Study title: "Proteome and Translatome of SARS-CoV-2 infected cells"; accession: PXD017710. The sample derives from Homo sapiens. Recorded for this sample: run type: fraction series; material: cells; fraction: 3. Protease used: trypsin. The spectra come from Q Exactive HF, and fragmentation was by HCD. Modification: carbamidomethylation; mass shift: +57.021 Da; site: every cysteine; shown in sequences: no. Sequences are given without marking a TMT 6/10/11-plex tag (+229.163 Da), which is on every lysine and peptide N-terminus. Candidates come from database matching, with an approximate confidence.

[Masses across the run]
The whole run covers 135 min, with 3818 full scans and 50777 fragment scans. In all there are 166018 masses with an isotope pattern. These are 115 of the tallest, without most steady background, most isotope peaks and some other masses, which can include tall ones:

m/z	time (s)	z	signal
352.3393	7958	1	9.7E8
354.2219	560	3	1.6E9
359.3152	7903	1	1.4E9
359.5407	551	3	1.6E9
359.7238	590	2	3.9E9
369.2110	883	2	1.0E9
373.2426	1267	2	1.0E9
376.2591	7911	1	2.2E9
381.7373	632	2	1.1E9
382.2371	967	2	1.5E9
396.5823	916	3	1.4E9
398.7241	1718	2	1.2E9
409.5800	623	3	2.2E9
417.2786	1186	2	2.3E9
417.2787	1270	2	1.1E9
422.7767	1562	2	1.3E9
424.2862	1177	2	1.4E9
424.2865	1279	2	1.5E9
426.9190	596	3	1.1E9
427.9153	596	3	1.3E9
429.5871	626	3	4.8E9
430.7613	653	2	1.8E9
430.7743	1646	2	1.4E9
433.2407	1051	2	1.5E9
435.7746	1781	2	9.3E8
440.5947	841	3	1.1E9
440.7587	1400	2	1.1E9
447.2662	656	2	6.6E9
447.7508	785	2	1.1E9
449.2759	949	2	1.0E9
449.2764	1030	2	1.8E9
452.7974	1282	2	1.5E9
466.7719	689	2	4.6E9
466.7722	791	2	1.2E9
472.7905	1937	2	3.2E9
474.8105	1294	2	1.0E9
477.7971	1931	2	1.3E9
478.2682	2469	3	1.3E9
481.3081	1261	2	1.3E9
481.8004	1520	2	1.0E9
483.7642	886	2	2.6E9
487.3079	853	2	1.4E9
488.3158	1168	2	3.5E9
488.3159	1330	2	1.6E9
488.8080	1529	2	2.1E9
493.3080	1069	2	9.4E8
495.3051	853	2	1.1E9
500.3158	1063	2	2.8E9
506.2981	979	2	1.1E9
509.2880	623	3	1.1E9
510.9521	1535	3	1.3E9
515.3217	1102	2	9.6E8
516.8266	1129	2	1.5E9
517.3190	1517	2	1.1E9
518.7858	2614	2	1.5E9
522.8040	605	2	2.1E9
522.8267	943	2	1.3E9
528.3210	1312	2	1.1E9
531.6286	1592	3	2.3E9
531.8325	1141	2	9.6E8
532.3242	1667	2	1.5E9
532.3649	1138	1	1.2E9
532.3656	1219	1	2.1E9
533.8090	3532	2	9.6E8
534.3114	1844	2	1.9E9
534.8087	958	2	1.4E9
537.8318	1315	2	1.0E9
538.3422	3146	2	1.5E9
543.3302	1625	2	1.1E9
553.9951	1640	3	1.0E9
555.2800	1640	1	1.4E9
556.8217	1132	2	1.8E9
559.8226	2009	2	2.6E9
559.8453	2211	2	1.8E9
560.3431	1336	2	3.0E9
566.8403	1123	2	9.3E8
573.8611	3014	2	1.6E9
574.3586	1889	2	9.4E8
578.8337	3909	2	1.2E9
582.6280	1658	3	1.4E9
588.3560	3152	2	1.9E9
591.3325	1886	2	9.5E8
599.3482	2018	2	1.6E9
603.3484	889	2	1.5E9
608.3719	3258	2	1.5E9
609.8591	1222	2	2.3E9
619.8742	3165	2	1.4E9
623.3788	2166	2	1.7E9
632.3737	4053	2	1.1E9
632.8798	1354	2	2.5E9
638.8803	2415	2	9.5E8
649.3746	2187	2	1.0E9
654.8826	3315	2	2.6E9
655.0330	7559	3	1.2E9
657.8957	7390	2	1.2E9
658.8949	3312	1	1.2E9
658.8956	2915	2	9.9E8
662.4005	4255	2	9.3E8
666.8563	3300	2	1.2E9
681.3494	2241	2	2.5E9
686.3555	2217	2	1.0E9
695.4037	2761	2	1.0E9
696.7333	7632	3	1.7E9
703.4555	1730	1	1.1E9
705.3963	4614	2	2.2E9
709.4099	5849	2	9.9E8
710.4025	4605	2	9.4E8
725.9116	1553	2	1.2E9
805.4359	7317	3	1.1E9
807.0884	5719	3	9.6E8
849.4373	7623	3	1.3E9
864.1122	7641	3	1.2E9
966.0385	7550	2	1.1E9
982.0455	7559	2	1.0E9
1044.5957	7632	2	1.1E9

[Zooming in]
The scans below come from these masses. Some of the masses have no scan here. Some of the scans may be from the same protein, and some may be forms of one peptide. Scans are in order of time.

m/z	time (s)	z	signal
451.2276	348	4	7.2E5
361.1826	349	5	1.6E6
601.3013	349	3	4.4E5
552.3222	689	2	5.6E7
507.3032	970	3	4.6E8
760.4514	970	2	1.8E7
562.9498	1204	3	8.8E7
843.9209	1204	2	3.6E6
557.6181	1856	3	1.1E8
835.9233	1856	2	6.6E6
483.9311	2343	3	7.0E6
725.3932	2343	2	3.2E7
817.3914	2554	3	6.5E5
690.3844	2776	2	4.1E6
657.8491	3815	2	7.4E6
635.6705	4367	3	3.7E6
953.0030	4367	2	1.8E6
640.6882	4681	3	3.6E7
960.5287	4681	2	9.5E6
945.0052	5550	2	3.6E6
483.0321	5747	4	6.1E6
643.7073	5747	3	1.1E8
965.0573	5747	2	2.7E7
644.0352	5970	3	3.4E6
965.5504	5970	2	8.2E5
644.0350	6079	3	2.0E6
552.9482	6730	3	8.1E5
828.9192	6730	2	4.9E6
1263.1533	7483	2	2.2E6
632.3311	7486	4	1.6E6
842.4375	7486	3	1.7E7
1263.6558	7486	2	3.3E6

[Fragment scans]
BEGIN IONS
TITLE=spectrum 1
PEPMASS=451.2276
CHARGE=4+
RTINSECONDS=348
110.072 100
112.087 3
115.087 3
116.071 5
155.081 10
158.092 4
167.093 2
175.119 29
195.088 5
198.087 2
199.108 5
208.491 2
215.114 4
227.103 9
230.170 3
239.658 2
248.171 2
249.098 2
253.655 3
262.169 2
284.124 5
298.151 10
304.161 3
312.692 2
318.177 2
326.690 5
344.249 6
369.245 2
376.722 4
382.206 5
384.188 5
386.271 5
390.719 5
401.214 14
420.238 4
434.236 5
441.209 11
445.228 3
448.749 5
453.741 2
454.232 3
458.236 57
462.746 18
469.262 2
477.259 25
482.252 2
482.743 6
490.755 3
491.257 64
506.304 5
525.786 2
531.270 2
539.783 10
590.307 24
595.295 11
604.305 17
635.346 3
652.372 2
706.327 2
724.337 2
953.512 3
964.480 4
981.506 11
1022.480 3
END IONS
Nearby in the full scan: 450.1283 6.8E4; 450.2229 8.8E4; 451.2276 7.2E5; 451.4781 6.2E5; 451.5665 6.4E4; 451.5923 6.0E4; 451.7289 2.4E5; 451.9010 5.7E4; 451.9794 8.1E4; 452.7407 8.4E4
Putative peptide: RHEQSGGPEHGPER, probability 0.99
Peak labels:
110.07: immonium H
112.09: immonium R-NH3
155.08: int(GP)
158.09: y1-NH3
167.09: int(HG-CO)
175.12: y1
195.09: int(HG)
199.11: int(PE-CO)
227.10: int(PE)
230.17: intact tag
253.66: b2-NH3++
262.17: b2++
284.12: int(GPE)
298.15: y5++
304.16: y2
318.18: b3-NH3++
326.69: b3++
382.21: b4-NH3++
384.19: y3-NH3
386.27: b1
390.72: b4++
401.21: y3
434.24: b5++
441.21: y4-NH3
453.74: b6-H2O++
454.23: b6-NH3++
458.24: y4
462.75: b6++
482.25: b7-H2O++
482.74: b7-NH3++
491.26: b7++
506.30: b2-NH3
531.27: b8-NH3++
539.78: b8++
595.30: y5
604.31: b9++
635.35: b3-NH3
652.37: b3
706.33: y6-H2O
724.34: y6
953.51: a7
964.48: b7-NH3
981.51: b7

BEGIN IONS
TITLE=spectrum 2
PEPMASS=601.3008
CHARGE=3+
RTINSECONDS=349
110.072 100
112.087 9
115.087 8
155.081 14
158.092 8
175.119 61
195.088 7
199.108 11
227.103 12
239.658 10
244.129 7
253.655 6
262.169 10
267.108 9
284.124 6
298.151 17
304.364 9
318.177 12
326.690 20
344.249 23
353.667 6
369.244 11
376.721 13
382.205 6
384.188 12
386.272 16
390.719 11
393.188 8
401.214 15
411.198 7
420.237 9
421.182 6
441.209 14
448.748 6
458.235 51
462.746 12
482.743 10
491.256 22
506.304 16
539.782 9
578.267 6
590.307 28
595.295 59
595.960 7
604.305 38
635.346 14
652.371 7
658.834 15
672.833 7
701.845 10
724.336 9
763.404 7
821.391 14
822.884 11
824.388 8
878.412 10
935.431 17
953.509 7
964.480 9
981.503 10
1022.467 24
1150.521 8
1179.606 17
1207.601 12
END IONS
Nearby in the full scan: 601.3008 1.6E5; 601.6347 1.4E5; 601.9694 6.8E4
The same neutral mass as scan 1, at another charge and at about the same time. Shared peaks include scan 1's b8++, b9++, y1, y3, y4, y5, y5++ and y6.
Putative peptide: RHEQSGGPEHGPER, probability 0.99
Peak labels:
110.07: immonium H
112.09: immonium R-NH3
155.08: int(GP)
158.09: y1-NH3
175.12: y1
195.09: int(HG)
199.11: int(PE-CO)
227.10: int(PE)
253.66: b2-NH3++
262.17: b2++
267.11: int(HE)
284.12: int(GPE)
298.15: y5++
318.18: b3-NH3++
326.69: b3++
353.67: y6-H2O++
382.21: b4-NH3++
384.19: y3-NH3
386.27: b1
390.72: b4++
401.21: y3
411.20: y7++
421.18: int(GPEH)
441.21: y4-NH3
458.24: y4
462.75: b6++
482.74: b7-NH3++
491.26: b7++
506.30: b2-NH3
539.78: b8++
578.27: y5-NH3
595.30: y5
604.31: b9++
635.35: b3-NH3
652.37: b3
672.83: b10++
724.34: y6
763.40: b4-NH3
821.39: y7
878.41: y8
935.43: y9
953.51: a7
964.48: b7-NH3
981.50: b7
1022.47: y10
1150.52: y11
1179.61: a9
1207.60: b9

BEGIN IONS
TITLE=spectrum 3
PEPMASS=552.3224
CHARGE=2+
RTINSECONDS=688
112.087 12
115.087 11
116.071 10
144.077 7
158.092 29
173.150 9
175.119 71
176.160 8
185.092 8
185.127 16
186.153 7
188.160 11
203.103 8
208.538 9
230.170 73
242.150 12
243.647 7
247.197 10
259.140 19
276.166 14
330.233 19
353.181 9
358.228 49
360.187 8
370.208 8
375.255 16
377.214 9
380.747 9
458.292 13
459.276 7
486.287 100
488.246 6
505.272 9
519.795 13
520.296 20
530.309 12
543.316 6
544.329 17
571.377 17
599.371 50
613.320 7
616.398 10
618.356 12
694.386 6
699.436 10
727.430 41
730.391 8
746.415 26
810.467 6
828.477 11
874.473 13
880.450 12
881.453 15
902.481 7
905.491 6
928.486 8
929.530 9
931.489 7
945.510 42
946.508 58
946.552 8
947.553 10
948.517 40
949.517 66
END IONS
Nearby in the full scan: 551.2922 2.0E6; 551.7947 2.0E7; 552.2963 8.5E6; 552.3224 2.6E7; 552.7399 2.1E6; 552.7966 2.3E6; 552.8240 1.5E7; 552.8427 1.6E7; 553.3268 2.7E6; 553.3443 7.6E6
Putative peptide: QQLQTTR, probability 0.99
Peak labels:
112.09: immonium R-NH3
158.09: y1-NH3
175.12: y1
185.09: int(TT-H2O)
203.10: int(TT)
230.17: intact tag
242.15: int(QL)
259.14: y2-NH3
276.17: y2
330.23: a1
358.23: b1
360.19: y3-NH3
370.21: int(QLQ)
377.21: y3
458.29: a2
486.29: b2
488.25: y4-NH3
505.27: y4
543.32: prec-H2O++
571.38: a3
599.37: b3
618.36: y5
699.44: a4
727.43: b4
746.42: y6
810.47: b5-H2O
828.48: b5
929.53: b6

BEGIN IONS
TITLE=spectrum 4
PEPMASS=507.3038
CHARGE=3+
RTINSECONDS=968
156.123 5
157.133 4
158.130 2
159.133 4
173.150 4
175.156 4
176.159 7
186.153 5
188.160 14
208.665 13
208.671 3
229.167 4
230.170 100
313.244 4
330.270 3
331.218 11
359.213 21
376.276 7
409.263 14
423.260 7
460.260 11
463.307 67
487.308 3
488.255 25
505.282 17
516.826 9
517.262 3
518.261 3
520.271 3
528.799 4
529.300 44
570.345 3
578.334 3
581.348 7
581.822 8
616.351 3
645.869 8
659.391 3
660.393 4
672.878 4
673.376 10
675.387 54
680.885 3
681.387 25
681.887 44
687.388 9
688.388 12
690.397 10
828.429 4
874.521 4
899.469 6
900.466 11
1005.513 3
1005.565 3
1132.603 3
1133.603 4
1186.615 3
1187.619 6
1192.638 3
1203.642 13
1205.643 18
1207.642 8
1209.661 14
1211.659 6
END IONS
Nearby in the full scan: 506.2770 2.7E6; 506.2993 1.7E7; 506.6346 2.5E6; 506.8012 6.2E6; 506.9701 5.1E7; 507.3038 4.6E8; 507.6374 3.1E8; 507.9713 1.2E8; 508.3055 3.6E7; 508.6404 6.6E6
Putative peptide: EEKPDSK, probability 0.99
Peak labels:
230.17: intact tag
331.22: a1
359.21: b1
376.28: y1
423.26: b3++
460.26: a2
463.31: y2
488.26: b2
516.83: y5++
529.30: b5++
570.35: int(KPD)
578.33: y3
581.35: y6++
675.39: y4

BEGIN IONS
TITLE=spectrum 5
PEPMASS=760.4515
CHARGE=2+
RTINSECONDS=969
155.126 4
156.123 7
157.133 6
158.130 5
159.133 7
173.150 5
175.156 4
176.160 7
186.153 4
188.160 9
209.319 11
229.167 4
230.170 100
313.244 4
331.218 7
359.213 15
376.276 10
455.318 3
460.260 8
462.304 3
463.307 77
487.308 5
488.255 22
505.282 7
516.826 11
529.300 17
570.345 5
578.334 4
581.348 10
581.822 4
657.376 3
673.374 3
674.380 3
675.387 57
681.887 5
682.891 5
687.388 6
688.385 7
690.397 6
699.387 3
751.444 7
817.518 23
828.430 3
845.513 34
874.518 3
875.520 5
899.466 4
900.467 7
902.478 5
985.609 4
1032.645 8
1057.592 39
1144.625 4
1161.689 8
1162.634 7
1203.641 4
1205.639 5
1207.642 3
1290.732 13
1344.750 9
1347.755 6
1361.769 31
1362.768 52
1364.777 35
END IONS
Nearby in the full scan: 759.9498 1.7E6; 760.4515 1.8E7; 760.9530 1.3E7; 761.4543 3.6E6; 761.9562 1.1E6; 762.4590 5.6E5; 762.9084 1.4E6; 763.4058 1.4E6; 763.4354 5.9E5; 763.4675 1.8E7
The same neutral mass as scan 4, in a different charge state and at about the same time. Shared peaks include that scan's b2, b5++, y1, y2, y3, y4, y5++ and y6++.
Putative peptide: EEKPDSK, probability 0.99
Peak labels:
230.17: intact tag
331.22: a1
359.21: b1
376.28: y1
455.32: int(KP)
460.26: a2
463.31: y2
487.31: int(EK)
488.26: b2
516.83: y5++
529.30: b5++
570.35: int(KPD)
578.33: y3
581.35: y6++
657.38: y4-H2O
675.39: y4
699.39: int(EKPD)
751.44: prec-H2O++
817.52: a3
845.51: b3
1032.65: y5
1057.59: b5
1144.63: b6
1161.69: y6

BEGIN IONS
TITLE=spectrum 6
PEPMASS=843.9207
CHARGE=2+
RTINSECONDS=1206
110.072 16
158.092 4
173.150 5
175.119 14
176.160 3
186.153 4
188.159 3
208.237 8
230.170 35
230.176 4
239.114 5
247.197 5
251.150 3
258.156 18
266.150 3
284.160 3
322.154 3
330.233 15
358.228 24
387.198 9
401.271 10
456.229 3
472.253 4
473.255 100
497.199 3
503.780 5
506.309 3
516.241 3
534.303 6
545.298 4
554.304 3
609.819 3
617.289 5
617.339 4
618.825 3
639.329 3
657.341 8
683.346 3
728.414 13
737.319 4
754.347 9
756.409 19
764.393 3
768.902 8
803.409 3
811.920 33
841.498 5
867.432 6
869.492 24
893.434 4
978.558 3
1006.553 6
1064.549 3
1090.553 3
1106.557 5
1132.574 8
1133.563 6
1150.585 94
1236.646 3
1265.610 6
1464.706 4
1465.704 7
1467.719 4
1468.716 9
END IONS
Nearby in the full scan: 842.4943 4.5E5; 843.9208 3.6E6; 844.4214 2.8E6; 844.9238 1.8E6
Putative peptide: QDPSVLHTEEM[Oxidation]R, probability 0.99
Peak labels:
110.07: immonium H
158.09: y1-NH3
175.12: y1
230.17: intact tag
239.11: int(HT)
251.15: int(LH)
258.16: y2-CH4SO
266.15: int(PSV-H2O)
284.16: int(PSV)
322.15: y2
330.23: a1
358.23: b1
387.20: y3-CH4SO
456.23: b2-NH3
473.26: b2
497.20: int(HTEE)
503.78: b7++
516.24: y4-CH4SO
534.30: int(PSVLH)
545.30: b8-H2O++
554.30: b8++
609.82: b9-H2O++
617.29: y5-CH4SO
618.83: b9++
639.33: b4-H2O
657.34: b4
683.35: b10++
728.41: a5
754.35: y6-CH4SO
756.41: b5
811.92: prec-CH4SO++
841.50: a6
867.43: y7-CH4SO
869.49: b6
978.56: a7
1006.55: b7
1150.59: y10-CH4SO
1236.65: b9
1265.61: y11-CH4SO

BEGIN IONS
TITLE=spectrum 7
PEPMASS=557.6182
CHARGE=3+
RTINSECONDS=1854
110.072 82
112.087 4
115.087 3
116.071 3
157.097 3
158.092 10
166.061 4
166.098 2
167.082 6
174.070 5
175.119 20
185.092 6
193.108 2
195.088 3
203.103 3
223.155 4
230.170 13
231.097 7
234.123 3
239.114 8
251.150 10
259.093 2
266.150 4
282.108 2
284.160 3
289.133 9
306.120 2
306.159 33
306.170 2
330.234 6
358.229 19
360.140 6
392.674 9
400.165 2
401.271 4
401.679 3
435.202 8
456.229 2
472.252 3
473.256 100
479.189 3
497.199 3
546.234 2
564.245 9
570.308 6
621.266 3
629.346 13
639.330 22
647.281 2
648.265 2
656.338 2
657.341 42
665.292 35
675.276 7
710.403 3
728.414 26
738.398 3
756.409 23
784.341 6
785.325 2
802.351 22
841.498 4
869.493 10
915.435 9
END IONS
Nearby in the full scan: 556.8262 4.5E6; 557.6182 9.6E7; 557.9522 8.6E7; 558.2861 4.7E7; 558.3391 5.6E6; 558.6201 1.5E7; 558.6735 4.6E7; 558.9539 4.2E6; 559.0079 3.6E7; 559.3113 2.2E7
Relative to scan 6, the neutral mass is about 15.99 Da lighter. The peaks in common include scan 6's b1, b2, b4, b5, b6 and y1. Shifted by that mass: that scan's y2 to 306.16.
Putative peptide: QDPSVLHTEEMR, probability 0.99
Peak labels:
110.07: immonium H
112.09: immonium R-NH3
157.10: int(PS-CO)
158.09: y1-NH3
167.08: int(PS-H2O)
175.12: y1
185.09: int(PS)
203.10: int(TE-CO)
223.16: int(LH-CO)
230.17: intact tag
231.10: int(TE)
239.11: int(HT)
251.15: int(LH)
259.09: int(EE)
266.15: int(PSV-H2O)
284.16: int(PSV)
289.13: y2-NH3
306.16: y2
330.23: a1
358.23: b1
360.14: int(TEE)
392.67: y6-H2O++
401.68: y6++
435.20: y3
456.23: b2-NH3
473.26: b2
497.20: int(HTEE)
546.23: y4-H2O
564.25: y4
570.31: b3
629.35: a4
639.33: b4-H2O
647.28: y5-H2O
648.27: y5-NH3
657.34: b4
665.29: y5
728.41: a5
738.40: b5-H2O
756.41: b5
784.34: y6-H2O
785.33: y6-NH3
802.35: y6
841.50: a6
869.49: b6
915.44: y7

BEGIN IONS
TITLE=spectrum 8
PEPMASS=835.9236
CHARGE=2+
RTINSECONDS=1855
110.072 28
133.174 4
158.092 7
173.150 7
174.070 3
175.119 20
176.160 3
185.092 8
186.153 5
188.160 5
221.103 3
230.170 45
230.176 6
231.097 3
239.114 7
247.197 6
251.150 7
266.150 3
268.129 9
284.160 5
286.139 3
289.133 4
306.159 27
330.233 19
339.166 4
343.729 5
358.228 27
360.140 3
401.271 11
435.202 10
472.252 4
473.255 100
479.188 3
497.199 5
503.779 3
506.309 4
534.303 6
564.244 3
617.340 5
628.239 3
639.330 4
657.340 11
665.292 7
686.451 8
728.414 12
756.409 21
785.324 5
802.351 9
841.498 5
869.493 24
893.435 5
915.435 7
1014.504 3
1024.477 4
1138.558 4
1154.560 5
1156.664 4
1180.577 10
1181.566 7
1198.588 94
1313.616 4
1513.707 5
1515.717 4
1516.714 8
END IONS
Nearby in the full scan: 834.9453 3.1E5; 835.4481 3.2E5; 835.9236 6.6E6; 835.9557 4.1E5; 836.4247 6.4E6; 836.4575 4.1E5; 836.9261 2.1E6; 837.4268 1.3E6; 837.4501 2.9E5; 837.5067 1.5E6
The same neutral mass as scan 7, at another charge and at about the same time. Shared peaks include scan 7's b6, y1, y2, y3, y4, y5, y6 and y7.
Putative peptide: QDPSVLHTEEMR, probability 0.99
Peak labels:
110.07: immonium H
158.09: y1-NH3
175.12: y1
185.09: int(PS)
221.10: int(HT-H2O)
230.17: intact tag
231.10: int(TE)
239.11: int(HT)
251.15: int(LH)
266.15: int(PSV-H2O)
284.16: int(PSV)
289.13: y2-NH3
306.16: y2
330.23: a1
358.23: b1
360.14: int(TEE)
435.20: y3
473.26: b2
497.20: int(HTEE)
503.78: b7++
534.30: int(PSVLH)
564.24: y4
639.33: b4-H2O
657.34: b4
665.29: y5
728.41: a5
756.41: b5
785.32: y6-NH3
802.35: y6
841.50: a6
869.49: b6
915.44: y7
1014.50: y8
1180.58: y10-H2O
1181.57: y10-NH3
1198.59: y10
1313.62: y11

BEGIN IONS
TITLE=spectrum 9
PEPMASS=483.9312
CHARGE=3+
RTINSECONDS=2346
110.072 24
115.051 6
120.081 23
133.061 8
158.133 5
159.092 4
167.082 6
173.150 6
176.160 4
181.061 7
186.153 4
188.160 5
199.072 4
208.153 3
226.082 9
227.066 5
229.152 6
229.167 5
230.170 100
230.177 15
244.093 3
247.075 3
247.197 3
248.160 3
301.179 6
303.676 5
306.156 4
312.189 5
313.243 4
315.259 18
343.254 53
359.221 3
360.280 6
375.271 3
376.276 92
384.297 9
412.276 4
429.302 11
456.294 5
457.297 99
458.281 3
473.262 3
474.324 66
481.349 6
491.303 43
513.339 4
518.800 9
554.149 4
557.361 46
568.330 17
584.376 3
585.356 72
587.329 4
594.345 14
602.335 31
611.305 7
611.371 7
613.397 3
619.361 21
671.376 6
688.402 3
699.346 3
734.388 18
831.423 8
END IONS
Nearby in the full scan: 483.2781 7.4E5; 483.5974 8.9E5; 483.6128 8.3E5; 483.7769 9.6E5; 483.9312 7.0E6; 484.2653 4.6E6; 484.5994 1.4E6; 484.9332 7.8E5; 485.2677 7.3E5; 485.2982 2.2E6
Putative peptide: LNQMDQDK, probability 0.99
Peak labels:
230.17: intact tag
244.09: int(DQ)
247.08: int(MD)
301.18: y3-H2O++
315.26: a1
343.25: b1
376.28: y1
429.30: a2
457.30: b2
491.30: y2
557.36: a3
568.33: b3-NH3
585.36: b3
602.34: y3-NH3
619.36: y3
734.39: y4
831.42: b5

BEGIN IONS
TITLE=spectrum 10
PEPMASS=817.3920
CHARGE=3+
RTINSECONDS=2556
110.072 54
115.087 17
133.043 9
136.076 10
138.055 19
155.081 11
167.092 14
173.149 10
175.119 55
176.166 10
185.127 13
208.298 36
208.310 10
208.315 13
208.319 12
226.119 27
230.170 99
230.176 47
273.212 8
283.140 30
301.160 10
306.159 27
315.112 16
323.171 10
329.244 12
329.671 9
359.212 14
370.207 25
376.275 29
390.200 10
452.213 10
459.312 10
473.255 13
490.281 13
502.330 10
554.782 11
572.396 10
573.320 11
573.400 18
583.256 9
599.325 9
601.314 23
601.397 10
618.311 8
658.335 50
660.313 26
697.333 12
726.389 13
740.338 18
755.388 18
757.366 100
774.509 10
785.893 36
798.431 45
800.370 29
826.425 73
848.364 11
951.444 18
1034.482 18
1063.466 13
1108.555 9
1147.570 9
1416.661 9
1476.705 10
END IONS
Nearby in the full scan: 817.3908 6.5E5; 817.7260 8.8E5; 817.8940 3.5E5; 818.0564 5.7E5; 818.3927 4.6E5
Putative peptide: ENQGPAPQGMIM[Oxidation]GHPPQEMR, probability 0.65; ENQGPAPQGM[Oxidation]IMGHPPQEMR, probability 0.35
Positional isomers that this scan does not fully resolve.
Peak labels (best match):
110.07: immonium H
175.12: y1
226.12: int(GPA)
230.17: intact tag
283.14: int(QGP)
306.16: y2
323.17: int(PPQ)
359.21: b1
452.21: int(PPQE)
473.26: b2
573.32: a3
583.26: int(PPQEM)
601.31: b3
658.34: b4
660.31: y5
740.34: y6-NH3
755.39: b5
757.37: y6
798.43: a6
826.43: b6
951.44: y8
1034.48: y9-CH4SO
1108.56: b9
1147.57: y10-CH4SO

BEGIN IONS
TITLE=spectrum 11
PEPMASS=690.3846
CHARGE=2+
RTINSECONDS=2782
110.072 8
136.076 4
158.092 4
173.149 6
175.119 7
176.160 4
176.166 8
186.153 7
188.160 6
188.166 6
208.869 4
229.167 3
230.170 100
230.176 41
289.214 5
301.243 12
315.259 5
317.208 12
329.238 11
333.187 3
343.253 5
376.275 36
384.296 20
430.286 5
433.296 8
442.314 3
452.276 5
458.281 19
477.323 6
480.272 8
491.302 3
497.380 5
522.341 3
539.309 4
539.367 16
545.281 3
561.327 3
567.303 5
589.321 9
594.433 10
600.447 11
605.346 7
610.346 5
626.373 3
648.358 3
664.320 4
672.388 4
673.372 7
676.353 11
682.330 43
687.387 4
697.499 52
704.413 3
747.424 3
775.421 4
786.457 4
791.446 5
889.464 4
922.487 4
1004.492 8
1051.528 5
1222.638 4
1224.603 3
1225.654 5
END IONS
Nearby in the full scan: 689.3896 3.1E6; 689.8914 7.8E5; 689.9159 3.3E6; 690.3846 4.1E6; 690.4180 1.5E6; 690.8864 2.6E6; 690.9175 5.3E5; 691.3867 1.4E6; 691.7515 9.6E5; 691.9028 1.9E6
Putative peptide: VEMSVNDK, probability 0.99
Peak labels:
230.17: intact tag
301.24: a1
329.24: b1
376.28: y1
430.29: a2
458.28: b2
491.30: y2
561.33: a3
589.32: b3
605.35: y3
648.36: a4
676.35: b4
687.39: y4-NH3
704.41: y4
747.42: a5
775.42: b5
791.45: y5
889.46: b6
922.49: y6
1004.49: b7
1051.53: y7

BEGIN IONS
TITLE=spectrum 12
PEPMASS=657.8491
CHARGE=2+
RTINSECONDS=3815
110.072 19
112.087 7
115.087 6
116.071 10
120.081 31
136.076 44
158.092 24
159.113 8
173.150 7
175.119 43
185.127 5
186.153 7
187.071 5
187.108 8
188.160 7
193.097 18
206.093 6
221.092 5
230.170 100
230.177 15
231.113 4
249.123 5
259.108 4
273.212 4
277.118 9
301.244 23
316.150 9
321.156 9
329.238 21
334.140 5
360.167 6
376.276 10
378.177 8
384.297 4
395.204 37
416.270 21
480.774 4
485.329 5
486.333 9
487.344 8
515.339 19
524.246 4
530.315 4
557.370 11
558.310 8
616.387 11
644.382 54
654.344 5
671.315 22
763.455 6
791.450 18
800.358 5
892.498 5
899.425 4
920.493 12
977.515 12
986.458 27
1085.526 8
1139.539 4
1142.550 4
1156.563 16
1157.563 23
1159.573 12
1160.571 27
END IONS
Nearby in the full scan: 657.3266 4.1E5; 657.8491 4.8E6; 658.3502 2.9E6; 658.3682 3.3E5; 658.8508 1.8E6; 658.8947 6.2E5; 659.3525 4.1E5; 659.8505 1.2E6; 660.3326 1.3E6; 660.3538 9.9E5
Putative peptide: VSVEFEGYR, probability 0.99
Peak labels:
112.09: immonium R-NH3
120.08: immonium F
136.08: immonium Y
158.09: y1-NH3
159.11: int(SV-CO)
175.12: y1
187.07: int(EG)
187.11: int(SV)
193.10: int(GY-CO)
221.09: int(GY)
230.17: intact tag
249.12: int(EF-CO)
259.11: int(EF-H2O)
277.12: int(EF)
301.24: a1
316.15: int(SVE)
321.16: y2-NH3
329.24: b1
334.14: int(FEG)
378.18: y3-NH3
395.20: y3
416.27: b2
487.34: a3
515.34: b3
524.25: y4
616.39: a4
644.38: b4
671.32: y5
763.46: a5
791.45: b5
800.36: y6
892.50: a6
899.43: y7
920.49: b6
977.52: b7
986.46: y8

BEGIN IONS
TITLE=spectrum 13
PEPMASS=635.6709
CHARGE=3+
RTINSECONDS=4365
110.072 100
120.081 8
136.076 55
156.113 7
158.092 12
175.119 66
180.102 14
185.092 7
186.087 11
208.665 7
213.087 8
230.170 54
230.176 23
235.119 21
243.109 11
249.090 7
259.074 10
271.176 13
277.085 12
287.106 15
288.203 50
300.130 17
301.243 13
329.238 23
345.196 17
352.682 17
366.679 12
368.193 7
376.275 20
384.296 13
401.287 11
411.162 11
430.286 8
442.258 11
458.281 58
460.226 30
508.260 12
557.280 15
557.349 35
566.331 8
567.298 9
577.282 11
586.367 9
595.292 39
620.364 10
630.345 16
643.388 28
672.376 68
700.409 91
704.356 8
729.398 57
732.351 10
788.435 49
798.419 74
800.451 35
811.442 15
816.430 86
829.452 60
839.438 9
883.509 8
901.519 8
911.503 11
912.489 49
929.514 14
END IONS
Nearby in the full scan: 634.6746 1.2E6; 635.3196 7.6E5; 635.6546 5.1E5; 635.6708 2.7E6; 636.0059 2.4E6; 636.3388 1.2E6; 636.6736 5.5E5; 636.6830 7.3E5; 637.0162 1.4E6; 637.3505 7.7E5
Putative peptide: VEVDGSIM[Oxidation]EGGGQILR, probability 0.99
Peak labels:
158.09: y1-NH3
175.12: y1
186.09: int(GQ)
230.17: intact tag
243.11: int(GGQ)
249.09: int(M[Oxidation]E-CO)
259.07: int(M[Oxidation]E-H2O)
271.18: y2-NH3
277.09: int(M[Oxidation]E)
288.20: y2
300.13: int(GGGQ)
301.24: a1
329.24: b1
401.29: y3
430.29: a2
458.28: b2
557.35: b3
586.37: y5
643.39: y6
672.38: b4
700.41: y7
729.40: b5
788.44: a6
798.42: b6-H2O
811.44: y8-H2O
816.43: b6
829.45: y8
901.52: a7
911.50: b7-H2O
912.49: y9-CH4SO
929.51: b7

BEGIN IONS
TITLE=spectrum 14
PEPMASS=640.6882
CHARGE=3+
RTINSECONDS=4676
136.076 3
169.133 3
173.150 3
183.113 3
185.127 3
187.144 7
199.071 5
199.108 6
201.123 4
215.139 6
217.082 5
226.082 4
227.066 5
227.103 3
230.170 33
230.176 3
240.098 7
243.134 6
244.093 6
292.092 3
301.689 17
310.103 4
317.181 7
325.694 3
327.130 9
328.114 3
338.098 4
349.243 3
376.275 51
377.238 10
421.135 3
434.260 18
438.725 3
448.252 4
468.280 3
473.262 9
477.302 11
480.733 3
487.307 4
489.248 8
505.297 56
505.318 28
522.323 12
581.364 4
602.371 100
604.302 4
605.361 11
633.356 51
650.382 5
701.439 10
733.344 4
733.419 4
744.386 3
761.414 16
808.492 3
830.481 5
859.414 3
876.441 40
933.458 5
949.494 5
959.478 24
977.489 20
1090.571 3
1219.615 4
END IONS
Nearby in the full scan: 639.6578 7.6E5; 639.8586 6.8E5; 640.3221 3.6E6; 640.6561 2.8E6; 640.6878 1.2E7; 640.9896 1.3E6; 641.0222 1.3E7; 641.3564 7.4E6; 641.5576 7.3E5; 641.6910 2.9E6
Putative peptide: FGAQQDTIEVPEK, probability 0.99
Peak labels:
187.14: int(TI-CO)
199.07: int(DT-H2O)
199.11: int(PE-CO)
215.14: int(TI)
217.08: int(DT)
227.10: int(PE)
230.17: intact tag
243.13: int(IE)
244.09: int(QD)
301.69: y3++
349.24: a1
376.28: y1
377.24: b1
434.26: b2
477.30: a3
487.31: y2-H2O
505.30: b3
505.32: y2
602.37: y3
605.36: a4
633.36: b4
701.44: y4
733.42: a5
744.39: b5-NH3
761.41: b5
830.48: y5
859.41: b6-NH3
876.44: b6
949.49: a7
959.48: b7-H2O
977.49: b7
1090.57: b8
1219.62: b9

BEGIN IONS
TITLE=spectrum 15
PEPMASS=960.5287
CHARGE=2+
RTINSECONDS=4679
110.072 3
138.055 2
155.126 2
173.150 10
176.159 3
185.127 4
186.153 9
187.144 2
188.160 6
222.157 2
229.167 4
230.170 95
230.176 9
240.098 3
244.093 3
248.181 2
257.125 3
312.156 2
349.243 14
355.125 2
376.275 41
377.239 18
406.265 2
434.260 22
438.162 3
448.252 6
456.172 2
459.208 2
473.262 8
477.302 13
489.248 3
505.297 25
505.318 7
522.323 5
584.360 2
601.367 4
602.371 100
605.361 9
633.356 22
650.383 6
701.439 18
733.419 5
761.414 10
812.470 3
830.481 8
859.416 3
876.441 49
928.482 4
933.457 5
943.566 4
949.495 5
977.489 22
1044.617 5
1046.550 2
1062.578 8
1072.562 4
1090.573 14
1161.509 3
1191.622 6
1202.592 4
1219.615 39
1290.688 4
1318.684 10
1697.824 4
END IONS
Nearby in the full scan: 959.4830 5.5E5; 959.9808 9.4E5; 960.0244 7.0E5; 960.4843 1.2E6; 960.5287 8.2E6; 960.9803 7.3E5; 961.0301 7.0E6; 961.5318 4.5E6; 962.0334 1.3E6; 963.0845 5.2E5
The same neutral mass as scan 14, in a different charge state and at about the same time. Shared peaks include scan 14's b7, b8, b9, y1, y2, y3, y4 and y5.
Putative peptide: FGAQQDTIEVPEK, probability 0.99
Peak labels:
230.17: intact tag
244.09: int(QD)
257.13: int(QQ)
349.24: a1
376.28: y1
377.24: b1
406.27: a2
434.26: b2
459.21: int(DTIE)
477.30: a3
505.30: b3
505.32: y2
584.36: y3-H2O
602.37: y3
605.36: a4
633.36: b4
701.44: y4
733.42: a5
761.41: b5
812.47: y5-H2O
830.48: y5
859.42: b6-NH3
876.44: b6
943.57: y6
949.50: a7
977.49: b7
1044.62: y7
1062.58: a8
1072.56: b8-H2O
1090.57: b8
1191.62: a9
1202.59: b9-NH3
1219.62: b9
1290.69: a10
1318.68: b10

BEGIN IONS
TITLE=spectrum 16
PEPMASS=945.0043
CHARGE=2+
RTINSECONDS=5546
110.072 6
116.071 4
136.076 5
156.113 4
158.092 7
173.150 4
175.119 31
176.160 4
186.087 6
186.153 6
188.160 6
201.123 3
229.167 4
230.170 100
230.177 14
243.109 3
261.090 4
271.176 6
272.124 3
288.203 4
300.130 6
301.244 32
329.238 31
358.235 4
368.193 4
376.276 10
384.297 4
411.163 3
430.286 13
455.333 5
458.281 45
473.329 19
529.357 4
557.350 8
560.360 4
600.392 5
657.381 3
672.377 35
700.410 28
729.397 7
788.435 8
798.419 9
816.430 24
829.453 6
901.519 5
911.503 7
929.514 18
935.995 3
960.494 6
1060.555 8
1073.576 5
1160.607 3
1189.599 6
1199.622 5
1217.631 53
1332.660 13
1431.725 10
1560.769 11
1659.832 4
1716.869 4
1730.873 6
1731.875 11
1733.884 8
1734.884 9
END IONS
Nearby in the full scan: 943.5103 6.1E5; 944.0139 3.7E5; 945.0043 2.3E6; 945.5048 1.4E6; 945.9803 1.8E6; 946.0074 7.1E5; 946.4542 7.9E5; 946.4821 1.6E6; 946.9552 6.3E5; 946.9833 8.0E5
Against scan 13, this peptide measures about 16.00 Da lighter. Shared peaks include scan 13's b4, b5, b6, b7, y1, y2, y7 and y8.
Putative peptide: VEVDGSIMEGGGQILR, probability 0.99
Peak labels:
158.09: y1-NH3
175.12: y1
186.09: int(GQ)
201.12: int(SI)
230.17: intact tag
243.11: int(GGQ)
261.09: int(ME)
271.18: y2-NH3
272.12: int(VDG)
288.20: y2
300.13: int(GGGQ)
301.24: a1
329.24: b1
430.29: a2
458.28: b2
529.36: a3
557.35: b3
672.38: b4
700.41: y7
729.40: b5
788.44: a6
798.42: b6-H2O
816.43: b6
829.45: y8
901.52: a7
911.50: b7-H2O
929.51: b7
936.00: prec-H2O++
960.49: y9
1060.56: b8
1073.58: y10
1160.61: y11
1189.60: b9
1199.62: y12-H2O
1217.63: y12
1332.66: y13
1431.73: y14
1560.77: y15

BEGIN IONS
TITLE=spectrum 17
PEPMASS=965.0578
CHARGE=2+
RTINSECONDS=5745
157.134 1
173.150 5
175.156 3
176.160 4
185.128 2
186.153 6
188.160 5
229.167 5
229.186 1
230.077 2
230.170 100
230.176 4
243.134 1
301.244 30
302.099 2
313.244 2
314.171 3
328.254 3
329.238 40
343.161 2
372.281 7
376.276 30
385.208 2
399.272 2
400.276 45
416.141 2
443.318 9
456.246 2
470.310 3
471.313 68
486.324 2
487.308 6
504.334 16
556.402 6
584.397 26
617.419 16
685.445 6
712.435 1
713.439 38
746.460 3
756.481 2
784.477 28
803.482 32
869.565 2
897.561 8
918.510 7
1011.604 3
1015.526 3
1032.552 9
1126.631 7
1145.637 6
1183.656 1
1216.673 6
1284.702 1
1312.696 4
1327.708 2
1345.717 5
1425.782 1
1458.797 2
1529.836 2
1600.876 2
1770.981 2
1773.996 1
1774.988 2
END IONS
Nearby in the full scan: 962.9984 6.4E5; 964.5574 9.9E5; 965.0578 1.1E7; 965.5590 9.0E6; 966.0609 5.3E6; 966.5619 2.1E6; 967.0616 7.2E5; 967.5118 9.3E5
Putative peptide: VAAIEALNDGELQK, probability 0.99
Peak labels:
157.13: int(AI-CO)
185.13: int(AI)
230.08: int(ND)
230.17: intact tag
243.13: int(IE)
301.24: a1
302.10: int(DGE)
314.17: int(AIE)
329.24: b1
343.16: int(LND)
372.28: a2
376.28: y1
385.21: int(AAIE)
400.28: b2
416.14: int(NDGE)
443.32: a3
471.31: b3
486.32: y2-H2O
487.31: y2-NH3
504.33: y2
556.40: a4
584.40: b4
617.42: y3
685.45: a5
713.44: b5
746.46: y4
756.48: a6
784.48: b6
803.48: y5
869.57: a7
897.56: b7
918.51: y6
1011.60: b8
1015.53: y7-NH3
1032.55: y7
1126.63: b9
1145.64: y8
1183.66: b10
1216.67: y9
1284.70: a11
1312.70: b11
1327.71: y10-H2O
1345.72: y10
1425.78: b12
1458.80: y11
1529.84: y12
1600.88: y13

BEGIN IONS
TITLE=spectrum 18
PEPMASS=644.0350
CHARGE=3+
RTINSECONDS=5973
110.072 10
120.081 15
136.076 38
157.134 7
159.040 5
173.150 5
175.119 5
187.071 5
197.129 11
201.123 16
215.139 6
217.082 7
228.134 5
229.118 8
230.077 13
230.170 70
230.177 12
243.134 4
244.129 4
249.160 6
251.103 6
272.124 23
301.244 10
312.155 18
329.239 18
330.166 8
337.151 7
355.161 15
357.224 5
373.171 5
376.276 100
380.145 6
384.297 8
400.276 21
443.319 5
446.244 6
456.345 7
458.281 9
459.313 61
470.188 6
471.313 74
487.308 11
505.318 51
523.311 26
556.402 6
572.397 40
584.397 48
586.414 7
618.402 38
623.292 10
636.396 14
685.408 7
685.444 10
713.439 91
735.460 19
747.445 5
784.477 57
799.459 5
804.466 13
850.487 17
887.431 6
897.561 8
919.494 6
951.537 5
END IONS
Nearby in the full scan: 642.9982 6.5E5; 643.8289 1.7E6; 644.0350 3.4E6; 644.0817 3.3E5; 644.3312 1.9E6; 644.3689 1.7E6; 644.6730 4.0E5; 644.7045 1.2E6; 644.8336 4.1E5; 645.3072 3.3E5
Against scan 17, this peptide measures about 0.98 Da heavier. The peaks in common include that scan's b1, b2, b3, b4, b5, b6, b7 and y1. Shifted by that mass: that scan's y2 to 505.32, y3 to 618.40, y4 to 747.45, y5 to 804.47, y6 to 919.49.
Putative peptide: VAAIEALNDGELQ[Deamidated]K, probability 0.99
Peak labels:
187.07: int(GE)
215.14: int(IE-CO)
228.13: int(LN)
230.08: int(ND)
230.17: intact tag
243.13: int(IE)
301.24: a1
329.24: b1
376.28: y1
400.28: b2
443.32: a3
471.31: b3
487.31: y2-H2O
505.32: y2
556.40: a4
584.40: b4
618.40: y3
685.44: a5
713.44: b5
747.45: y4
784.48: b6
804.47: y5
897.56: b7
919.49: y6

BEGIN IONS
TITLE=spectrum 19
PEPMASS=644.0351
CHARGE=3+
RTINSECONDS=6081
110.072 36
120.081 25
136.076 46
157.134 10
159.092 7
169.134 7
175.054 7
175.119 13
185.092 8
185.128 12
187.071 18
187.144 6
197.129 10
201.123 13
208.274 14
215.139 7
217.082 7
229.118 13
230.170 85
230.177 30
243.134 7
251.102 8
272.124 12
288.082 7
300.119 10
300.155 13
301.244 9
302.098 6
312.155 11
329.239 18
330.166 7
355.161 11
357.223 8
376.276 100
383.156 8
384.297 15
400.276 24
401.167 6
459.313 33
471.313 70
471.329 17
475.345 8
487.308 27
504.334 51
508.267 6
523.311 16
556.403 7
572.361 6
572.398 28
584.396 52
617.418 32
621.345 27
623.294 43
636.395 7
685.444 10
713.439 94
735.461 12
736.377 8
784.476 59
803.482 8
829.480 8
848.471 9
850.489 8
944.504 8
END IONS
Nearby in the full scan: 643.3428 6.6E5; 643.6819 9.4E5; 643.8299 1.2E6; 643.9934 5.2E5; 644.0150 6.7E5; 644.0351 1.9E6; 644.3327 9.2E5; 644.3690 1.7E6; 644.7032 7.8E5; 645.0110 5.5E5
The same precursor as scan 18, but 2 min later. A modification may sit on another residue here, which would move the fragments between the two sites. Shared peaks include that scan's b1, b2, b3, b4, b5, b6 and y1.
Putative peptide: VAAIEALN[Deamidated]DGELQK, probability 0.95
Peak labels:
157.13: int(AI-CO)
185.13: int(AI)
187.07: int(GE)
201.12: int(LN[Deamidated]-CO)
215.14: int(IE-CO)
229.12: int(LN[Deamidated])
230.17: intact tag
243.13: int(IE)
288.08: int(N[Deamidated]DG)
300.16: int(ALN[Deamidated])
301.24: a1
302.10: int(DGE)
329.24: b1
376.28: y1
400.28: b2
401.17: int(LN[Deamidated]DG)
471.31: b3
487.31: y2-NH3
504.33: y2
508.27: y7-H2O++
556.40: a4
584.40: b4
617.42: y3
685.44: a5
713.44: b5
784.48: b6
803.48: y5

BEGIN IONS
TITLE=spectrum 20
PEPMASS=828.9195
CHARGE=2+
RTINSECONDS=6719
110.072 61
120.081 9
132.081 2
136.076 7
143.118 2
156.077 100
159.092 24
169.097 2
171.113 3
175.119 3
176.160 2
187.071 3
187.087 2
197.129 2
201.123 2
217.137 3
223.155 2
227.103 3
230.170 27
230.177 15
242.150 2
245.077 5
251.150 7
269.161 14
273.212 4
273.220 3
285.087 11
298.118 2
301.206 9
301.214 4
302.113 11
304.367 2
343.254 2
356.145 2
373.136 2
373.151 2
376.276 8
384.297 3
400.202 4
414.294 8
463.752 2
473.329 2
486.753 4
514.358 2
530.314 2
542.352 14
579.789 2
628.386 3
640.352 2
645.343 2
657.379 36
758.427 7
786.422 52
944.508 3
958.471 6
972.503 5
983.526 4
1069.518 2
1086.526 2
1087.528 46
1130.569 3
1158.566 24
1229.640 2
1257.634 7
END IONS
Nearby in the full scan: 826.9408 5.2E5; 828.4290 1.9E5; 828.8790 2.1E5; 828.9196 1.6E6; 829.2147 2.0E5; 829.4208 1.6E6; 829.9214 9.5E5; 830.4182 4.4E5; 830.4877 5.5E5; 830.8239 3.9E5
Putative peptide: ALQDEWDAVMLH, probability 0.99
Peak labels:
110.07: immonium H
143.12: int(AV-CO)
156.08: y1
159.09: immonium W
171.11: int(AV)
187.07: int(DA)
230.17: intact tag
242.15: int(LQ)
245.08: int(DE)
251.15: y2-H2O
269.16: y2
273.21: a1
301.21: b1
302.11: int(WD)
373.14: int(QDE)
373.15: int(WDA)
400.20: y3
414.29: b2
514.36: a3
542.35: b3
640.35: b4-NH3
657.38: b4
758.43: a5
786.42: b5
944.51: a6
972.50: b6
1069.52: b7-H2O
1087.53: b7
1130.57: a8
1158.57: b8
1229.64: a9
1257.63: b9

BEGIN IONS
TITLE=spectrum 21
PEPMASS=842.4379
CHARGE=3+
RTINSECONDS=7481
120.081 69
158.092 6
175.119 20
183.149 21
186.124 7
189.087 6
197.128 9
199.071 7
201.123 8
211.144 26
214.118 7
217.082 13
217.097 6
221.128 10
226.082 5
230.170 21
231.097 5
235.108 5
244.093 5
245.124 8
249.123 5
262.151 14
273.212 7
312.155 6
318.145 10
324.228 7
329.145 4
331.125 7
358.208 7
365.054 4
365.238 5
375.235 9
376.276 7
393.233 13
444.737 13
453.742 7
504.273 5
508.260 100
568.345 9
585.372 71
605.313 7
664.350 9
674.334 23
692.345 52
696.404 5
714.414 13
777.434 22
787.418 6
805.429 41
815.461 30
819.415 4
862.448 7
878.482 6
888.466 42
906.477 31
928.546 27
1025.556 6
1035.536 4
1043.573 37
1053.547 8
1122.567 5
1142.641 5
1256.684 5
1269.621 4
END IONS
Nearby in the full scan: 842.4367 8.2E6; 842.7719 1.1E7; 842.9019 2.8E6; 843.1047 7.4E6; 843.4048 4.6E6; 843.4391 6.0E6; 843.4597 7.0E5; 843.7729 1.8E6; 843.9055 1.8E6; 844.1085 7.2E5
Putative peptide: YDPSLTFSENVDLTEPIISR, probability 0.99
Peak labels:
120.08: immonium F
158.09: y1-NH3
175.12: y1
183.15: int(PI-CO)
186.12: int(NV-CO)
189.09: int(SE-CO)
199.07: int(SE-H2O)
201.12: int(SL)
211.14: int(PI)
214.12: int(NV)
217.08: int(SE)
217.10: int(FS-H2O)
221.13: int(TF-CO)
226.08: int(EN-H2O)
230.17: intact tag
231.10: int(TE)
235.11: int(FS)
244.09: int(EN)
245.12: y2-NH3
249.12: int(TF)
262.15: y2
324.23: int(PII)
329.15: int(NVD)
331.13: int(SEN)
358.21: y3-NH3
365.24: a1
375.24: y3
393.23: b1
508.26: b2
568.35: y5-NH3
585.37: y5
605.31: b3
664.35: a4
674.33: b4-H2O
692.35: b4
696.40: y6-H2O
714.41: y6
777.43: a5
787.42: b5-H2O
805.43: b5
815.46: y7
878.48: a6
888.47: b6-H2O
906.48: b6
928.55: y8
1025.56: y9-H2O
1035.54: b7-H2O
1043.57: y9
1053.55: b7
1122.57: b8-H2O
1142.64: y10
1256.68: y11
1269.62: b9

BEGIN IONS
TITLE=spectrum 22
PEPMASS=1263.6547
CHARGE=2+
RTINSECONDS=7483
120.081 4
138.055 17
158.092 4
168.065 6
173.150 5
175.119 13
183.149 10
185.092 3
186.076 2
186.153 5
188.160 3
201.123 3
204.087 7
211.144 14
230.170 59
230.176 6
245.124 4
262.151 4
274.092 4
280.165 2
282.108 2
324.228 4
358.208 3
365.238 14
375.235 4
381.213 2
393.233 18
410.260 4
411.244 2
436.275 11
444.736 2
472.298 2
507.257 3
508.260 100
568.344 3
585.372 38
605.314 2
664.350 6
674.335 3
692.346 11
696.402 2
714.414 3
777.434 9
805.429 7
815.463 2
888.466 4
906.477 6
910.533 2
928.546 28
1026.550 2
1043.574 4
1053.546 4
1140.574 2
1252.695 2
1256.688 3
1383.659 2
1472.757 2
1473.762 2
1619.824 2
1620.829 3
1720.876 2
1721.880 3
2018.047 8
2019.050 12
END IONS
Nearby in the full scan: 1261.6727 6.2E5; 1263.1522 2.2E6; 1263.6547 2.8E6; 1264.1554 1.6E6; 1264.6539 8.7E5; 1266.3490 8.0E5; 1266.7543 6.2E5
Putative peptide: YDPSLTFSENVDLTEPIISR picked at isotope +1, probability 0.99
Peak labels:
120.08: immonium F
158.09: y1-NH3
175.12: y1
183.15: int(PI-CO)
185.09: int(PS)
201.12: int(SL)
211.14: int(PI)
230.17: intact tag
245.12: y2-NH3
262.15: y2
324.23: int(PII)
358.21: y3-NH3
365.24: a1
375.24: y3
393.23: b1
508.26: b2
568.34: y5-NH3
585.37: y5
605.31: b3
664.35: a4
674.34: b4-H2O
692.35: b4
696.40: y6-H2O
714.41: y6
777.43: a5
805.43: b5
815.46: y7
888.47: b6-H2O
906.48: b6
910.53: y8-H2O
928.55: y8
1026.55: y9-NH3
1043.57: y9
1053.55: b7
1140.57: b8
1256.69: y11
1383.66: b10
1472.76: y13
1473.76: y13 isotope
1619.82: y14
1620.83: y14 isotope
1720.88: y15
1721.88: y15 isotope
2018.05: y18
2019.05: y18 isotope

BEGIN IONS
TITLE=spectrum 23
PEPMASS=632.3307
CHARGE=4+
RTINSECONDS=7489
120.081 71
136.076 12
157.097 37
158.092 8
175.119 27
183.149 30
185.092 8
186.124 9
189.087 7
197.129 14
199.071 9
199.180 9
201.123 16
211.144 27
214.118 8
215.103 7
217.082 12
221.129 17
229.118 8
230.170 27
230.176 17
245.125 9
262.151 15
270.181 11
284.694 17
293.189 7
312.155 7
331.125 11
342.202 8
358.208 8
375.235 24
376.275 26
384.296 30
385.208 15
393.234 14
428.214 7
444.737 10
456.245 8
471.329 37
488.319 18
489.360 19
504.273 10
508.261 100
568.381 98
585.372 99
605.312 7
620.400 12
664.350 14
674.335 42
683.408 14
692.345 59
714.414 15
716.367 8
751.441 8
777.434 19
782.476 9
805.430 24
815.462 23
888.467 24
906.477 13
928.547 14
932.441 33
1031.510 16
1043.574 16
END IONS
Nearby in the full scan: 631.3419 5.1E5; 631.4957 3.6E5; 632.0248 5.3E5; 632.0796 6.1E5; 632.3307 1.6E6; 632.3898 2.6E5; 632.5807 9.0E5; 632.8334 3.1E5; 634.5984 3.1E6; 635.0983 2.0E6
Putative peptide: YDPSLTFSENVDLTEPIISR picked at isotope +1, probability 0.99
Peak labels:
120.08: immonium F
136.08: immonium Y
157.10: int(PS-CO)
158.09: y1-NH3
175.12: y1
183.15: int(PI-CO)
185.09: int(PS)
186.12: int(NV-CO)
189.09: int(SE-CO)
199.07: int(SE-H2O)
201.12: int(SL)
211.14: int(PI)
214.12: int(NV)
215.10: int(VD)
217.08: int(SE)
229.12: int(DL)
230.17: intact tag
245.13: y2-NH3
262.15: y2
293.19: y5++
331.13: int(SEN)
358.21: y3-NH3
375.24: y3
393.23: b1
488.32: y4
508.26: b2
585.37: y5
605.31: b3
664.35: a4
674.34: b4-H2O
692.35: b4
714.41: y6
777.43: a5
805.43: b5
815.46: y7
888.47: b6-H2O
906.48: b6
928.55: y8
1043.57: y9

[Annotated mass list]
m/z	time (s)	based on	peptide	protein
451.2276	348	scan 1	RHEQSGGPEHGPER	WDR33
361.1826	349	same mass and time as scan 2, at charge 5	RHEQSGGPEHGPER	WDR33
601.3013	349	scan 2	RHEQSGGPEHGPER	WDR33
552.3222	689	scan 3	QQLQTTR	PRPF19
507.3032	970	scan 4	EEKPDSK	ST13 (or a close relative)
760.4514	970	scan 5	EEKPDSK	ST13 (or a close relative)
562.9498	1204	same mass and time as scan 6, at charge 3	QDPSVLHTEEM[Oxidation]R	ST13 (or a close relative)
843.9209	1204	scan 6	QDPSVLHTEEM[Oxidation]R	ST13 (or a close relative)
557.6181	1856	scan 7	QDPSVLHTEEMR	ST13 (or a close relative)
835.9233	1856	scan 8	QDPSVLHTEEMR	ST13 (or a close relative)
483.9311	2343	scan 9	LNQMDQDK	MCM2
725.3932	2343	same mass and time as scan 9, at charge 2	LNQMDQDK	MCM2
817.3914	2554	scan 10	ENQGPAPQGMIM[Oxidation]GHPPQEMR (site uncertain)	WDR33
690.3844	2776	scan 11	VEMSVNDK	TRMT1L
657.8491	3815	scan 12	VSVEFEGYR	TRMT1L
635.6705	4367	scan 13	VEVDGSIM[Oxidation]EGGGQILR	RTCA
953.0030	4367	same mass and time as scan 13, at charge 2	VEVDGSIM[Oxidation]EGGGQILR	RTCA
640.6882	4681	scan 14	FGAQQDTIEVPEK	MCM2
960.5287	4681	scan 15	FGAQQDTIEVPEK	MCM2
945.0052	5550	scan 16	VEVDGSIMEGGGQILR	RTCA
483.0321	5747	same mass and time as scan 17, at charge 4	VAAIEALNDGELQK	ST13 (or a close relative)
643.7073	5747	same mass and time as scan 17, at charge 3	VAAIEALNDGELQK	ST13 (or a close relative)
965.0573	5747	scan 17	VAAIEALNDGELQK	ST13 (or a close relative)
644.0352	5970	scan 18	VAAIEALNDGELQ[Deamidated]K	ST13 (or a close relative)
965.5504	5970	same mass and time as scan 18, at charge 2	VAAIEALNDGELQ[Deamidated]K	ST13 (or a close relative)
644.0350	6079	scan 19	VAAIEALN[Deamidated]DGELQK	ST13 (or a close relative)
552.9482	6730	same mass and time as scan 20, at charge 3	ALQDEWDAVMLH	PRPF19
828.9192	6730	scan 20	ALQDEWDAVMLH	PRPF19
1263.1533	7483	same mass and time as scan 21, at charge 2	YDPSLTFSENVDLTEPIISR	MCM2
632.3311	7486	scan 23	YDPSLTFSENVDLTEPIISR picked at isotope +1	MCM2
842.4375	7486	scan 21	YDPSLTFSENVDLTEPIISR	MCM2
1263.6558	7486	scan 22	YDPSLTFSENVDLTEPIISR picked at isotope +1	MCM2

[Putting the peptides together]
- Scans 1, 2 and 10: 2 peptides of pre-mRNA 3' end processing protein WDR33 (WDR33, Q9C0J8). These scans cover residues 792-811 and 974-987 of its 1336 residues.
- Scans 3 and 20: 2 peptides of Pre-mRNA-processing factor 19 (PRPF19, Q9UMS4). These scans cover residues 77-88 and 94-100 of its 504 residues.
- Scans 4, 5, 6, 7, 8, 17, 18 and 19: 3 peptides of Hsc70-interacting protein (ST13, P50502). These scans cover residues 18-29, 57-63 and 119-132 of its 369 residues. Each could also come from a close relative.
- Scans 9, 14, 15, 21, 22 and 23: 3 peptides of DNA replication licensing factor MCM2 (MCM2, P49736). These scans cover residues 637-656, 735-742 and 851-863 of its 904 residues.
- Scans 11 and 12: 2 peptides of tRNA (guanine(27)-N(2))-dimethyltransferase (TRMT1L, Q7Z2T5). These scans cover residues 148-156 and 717-724 of its 733 residues.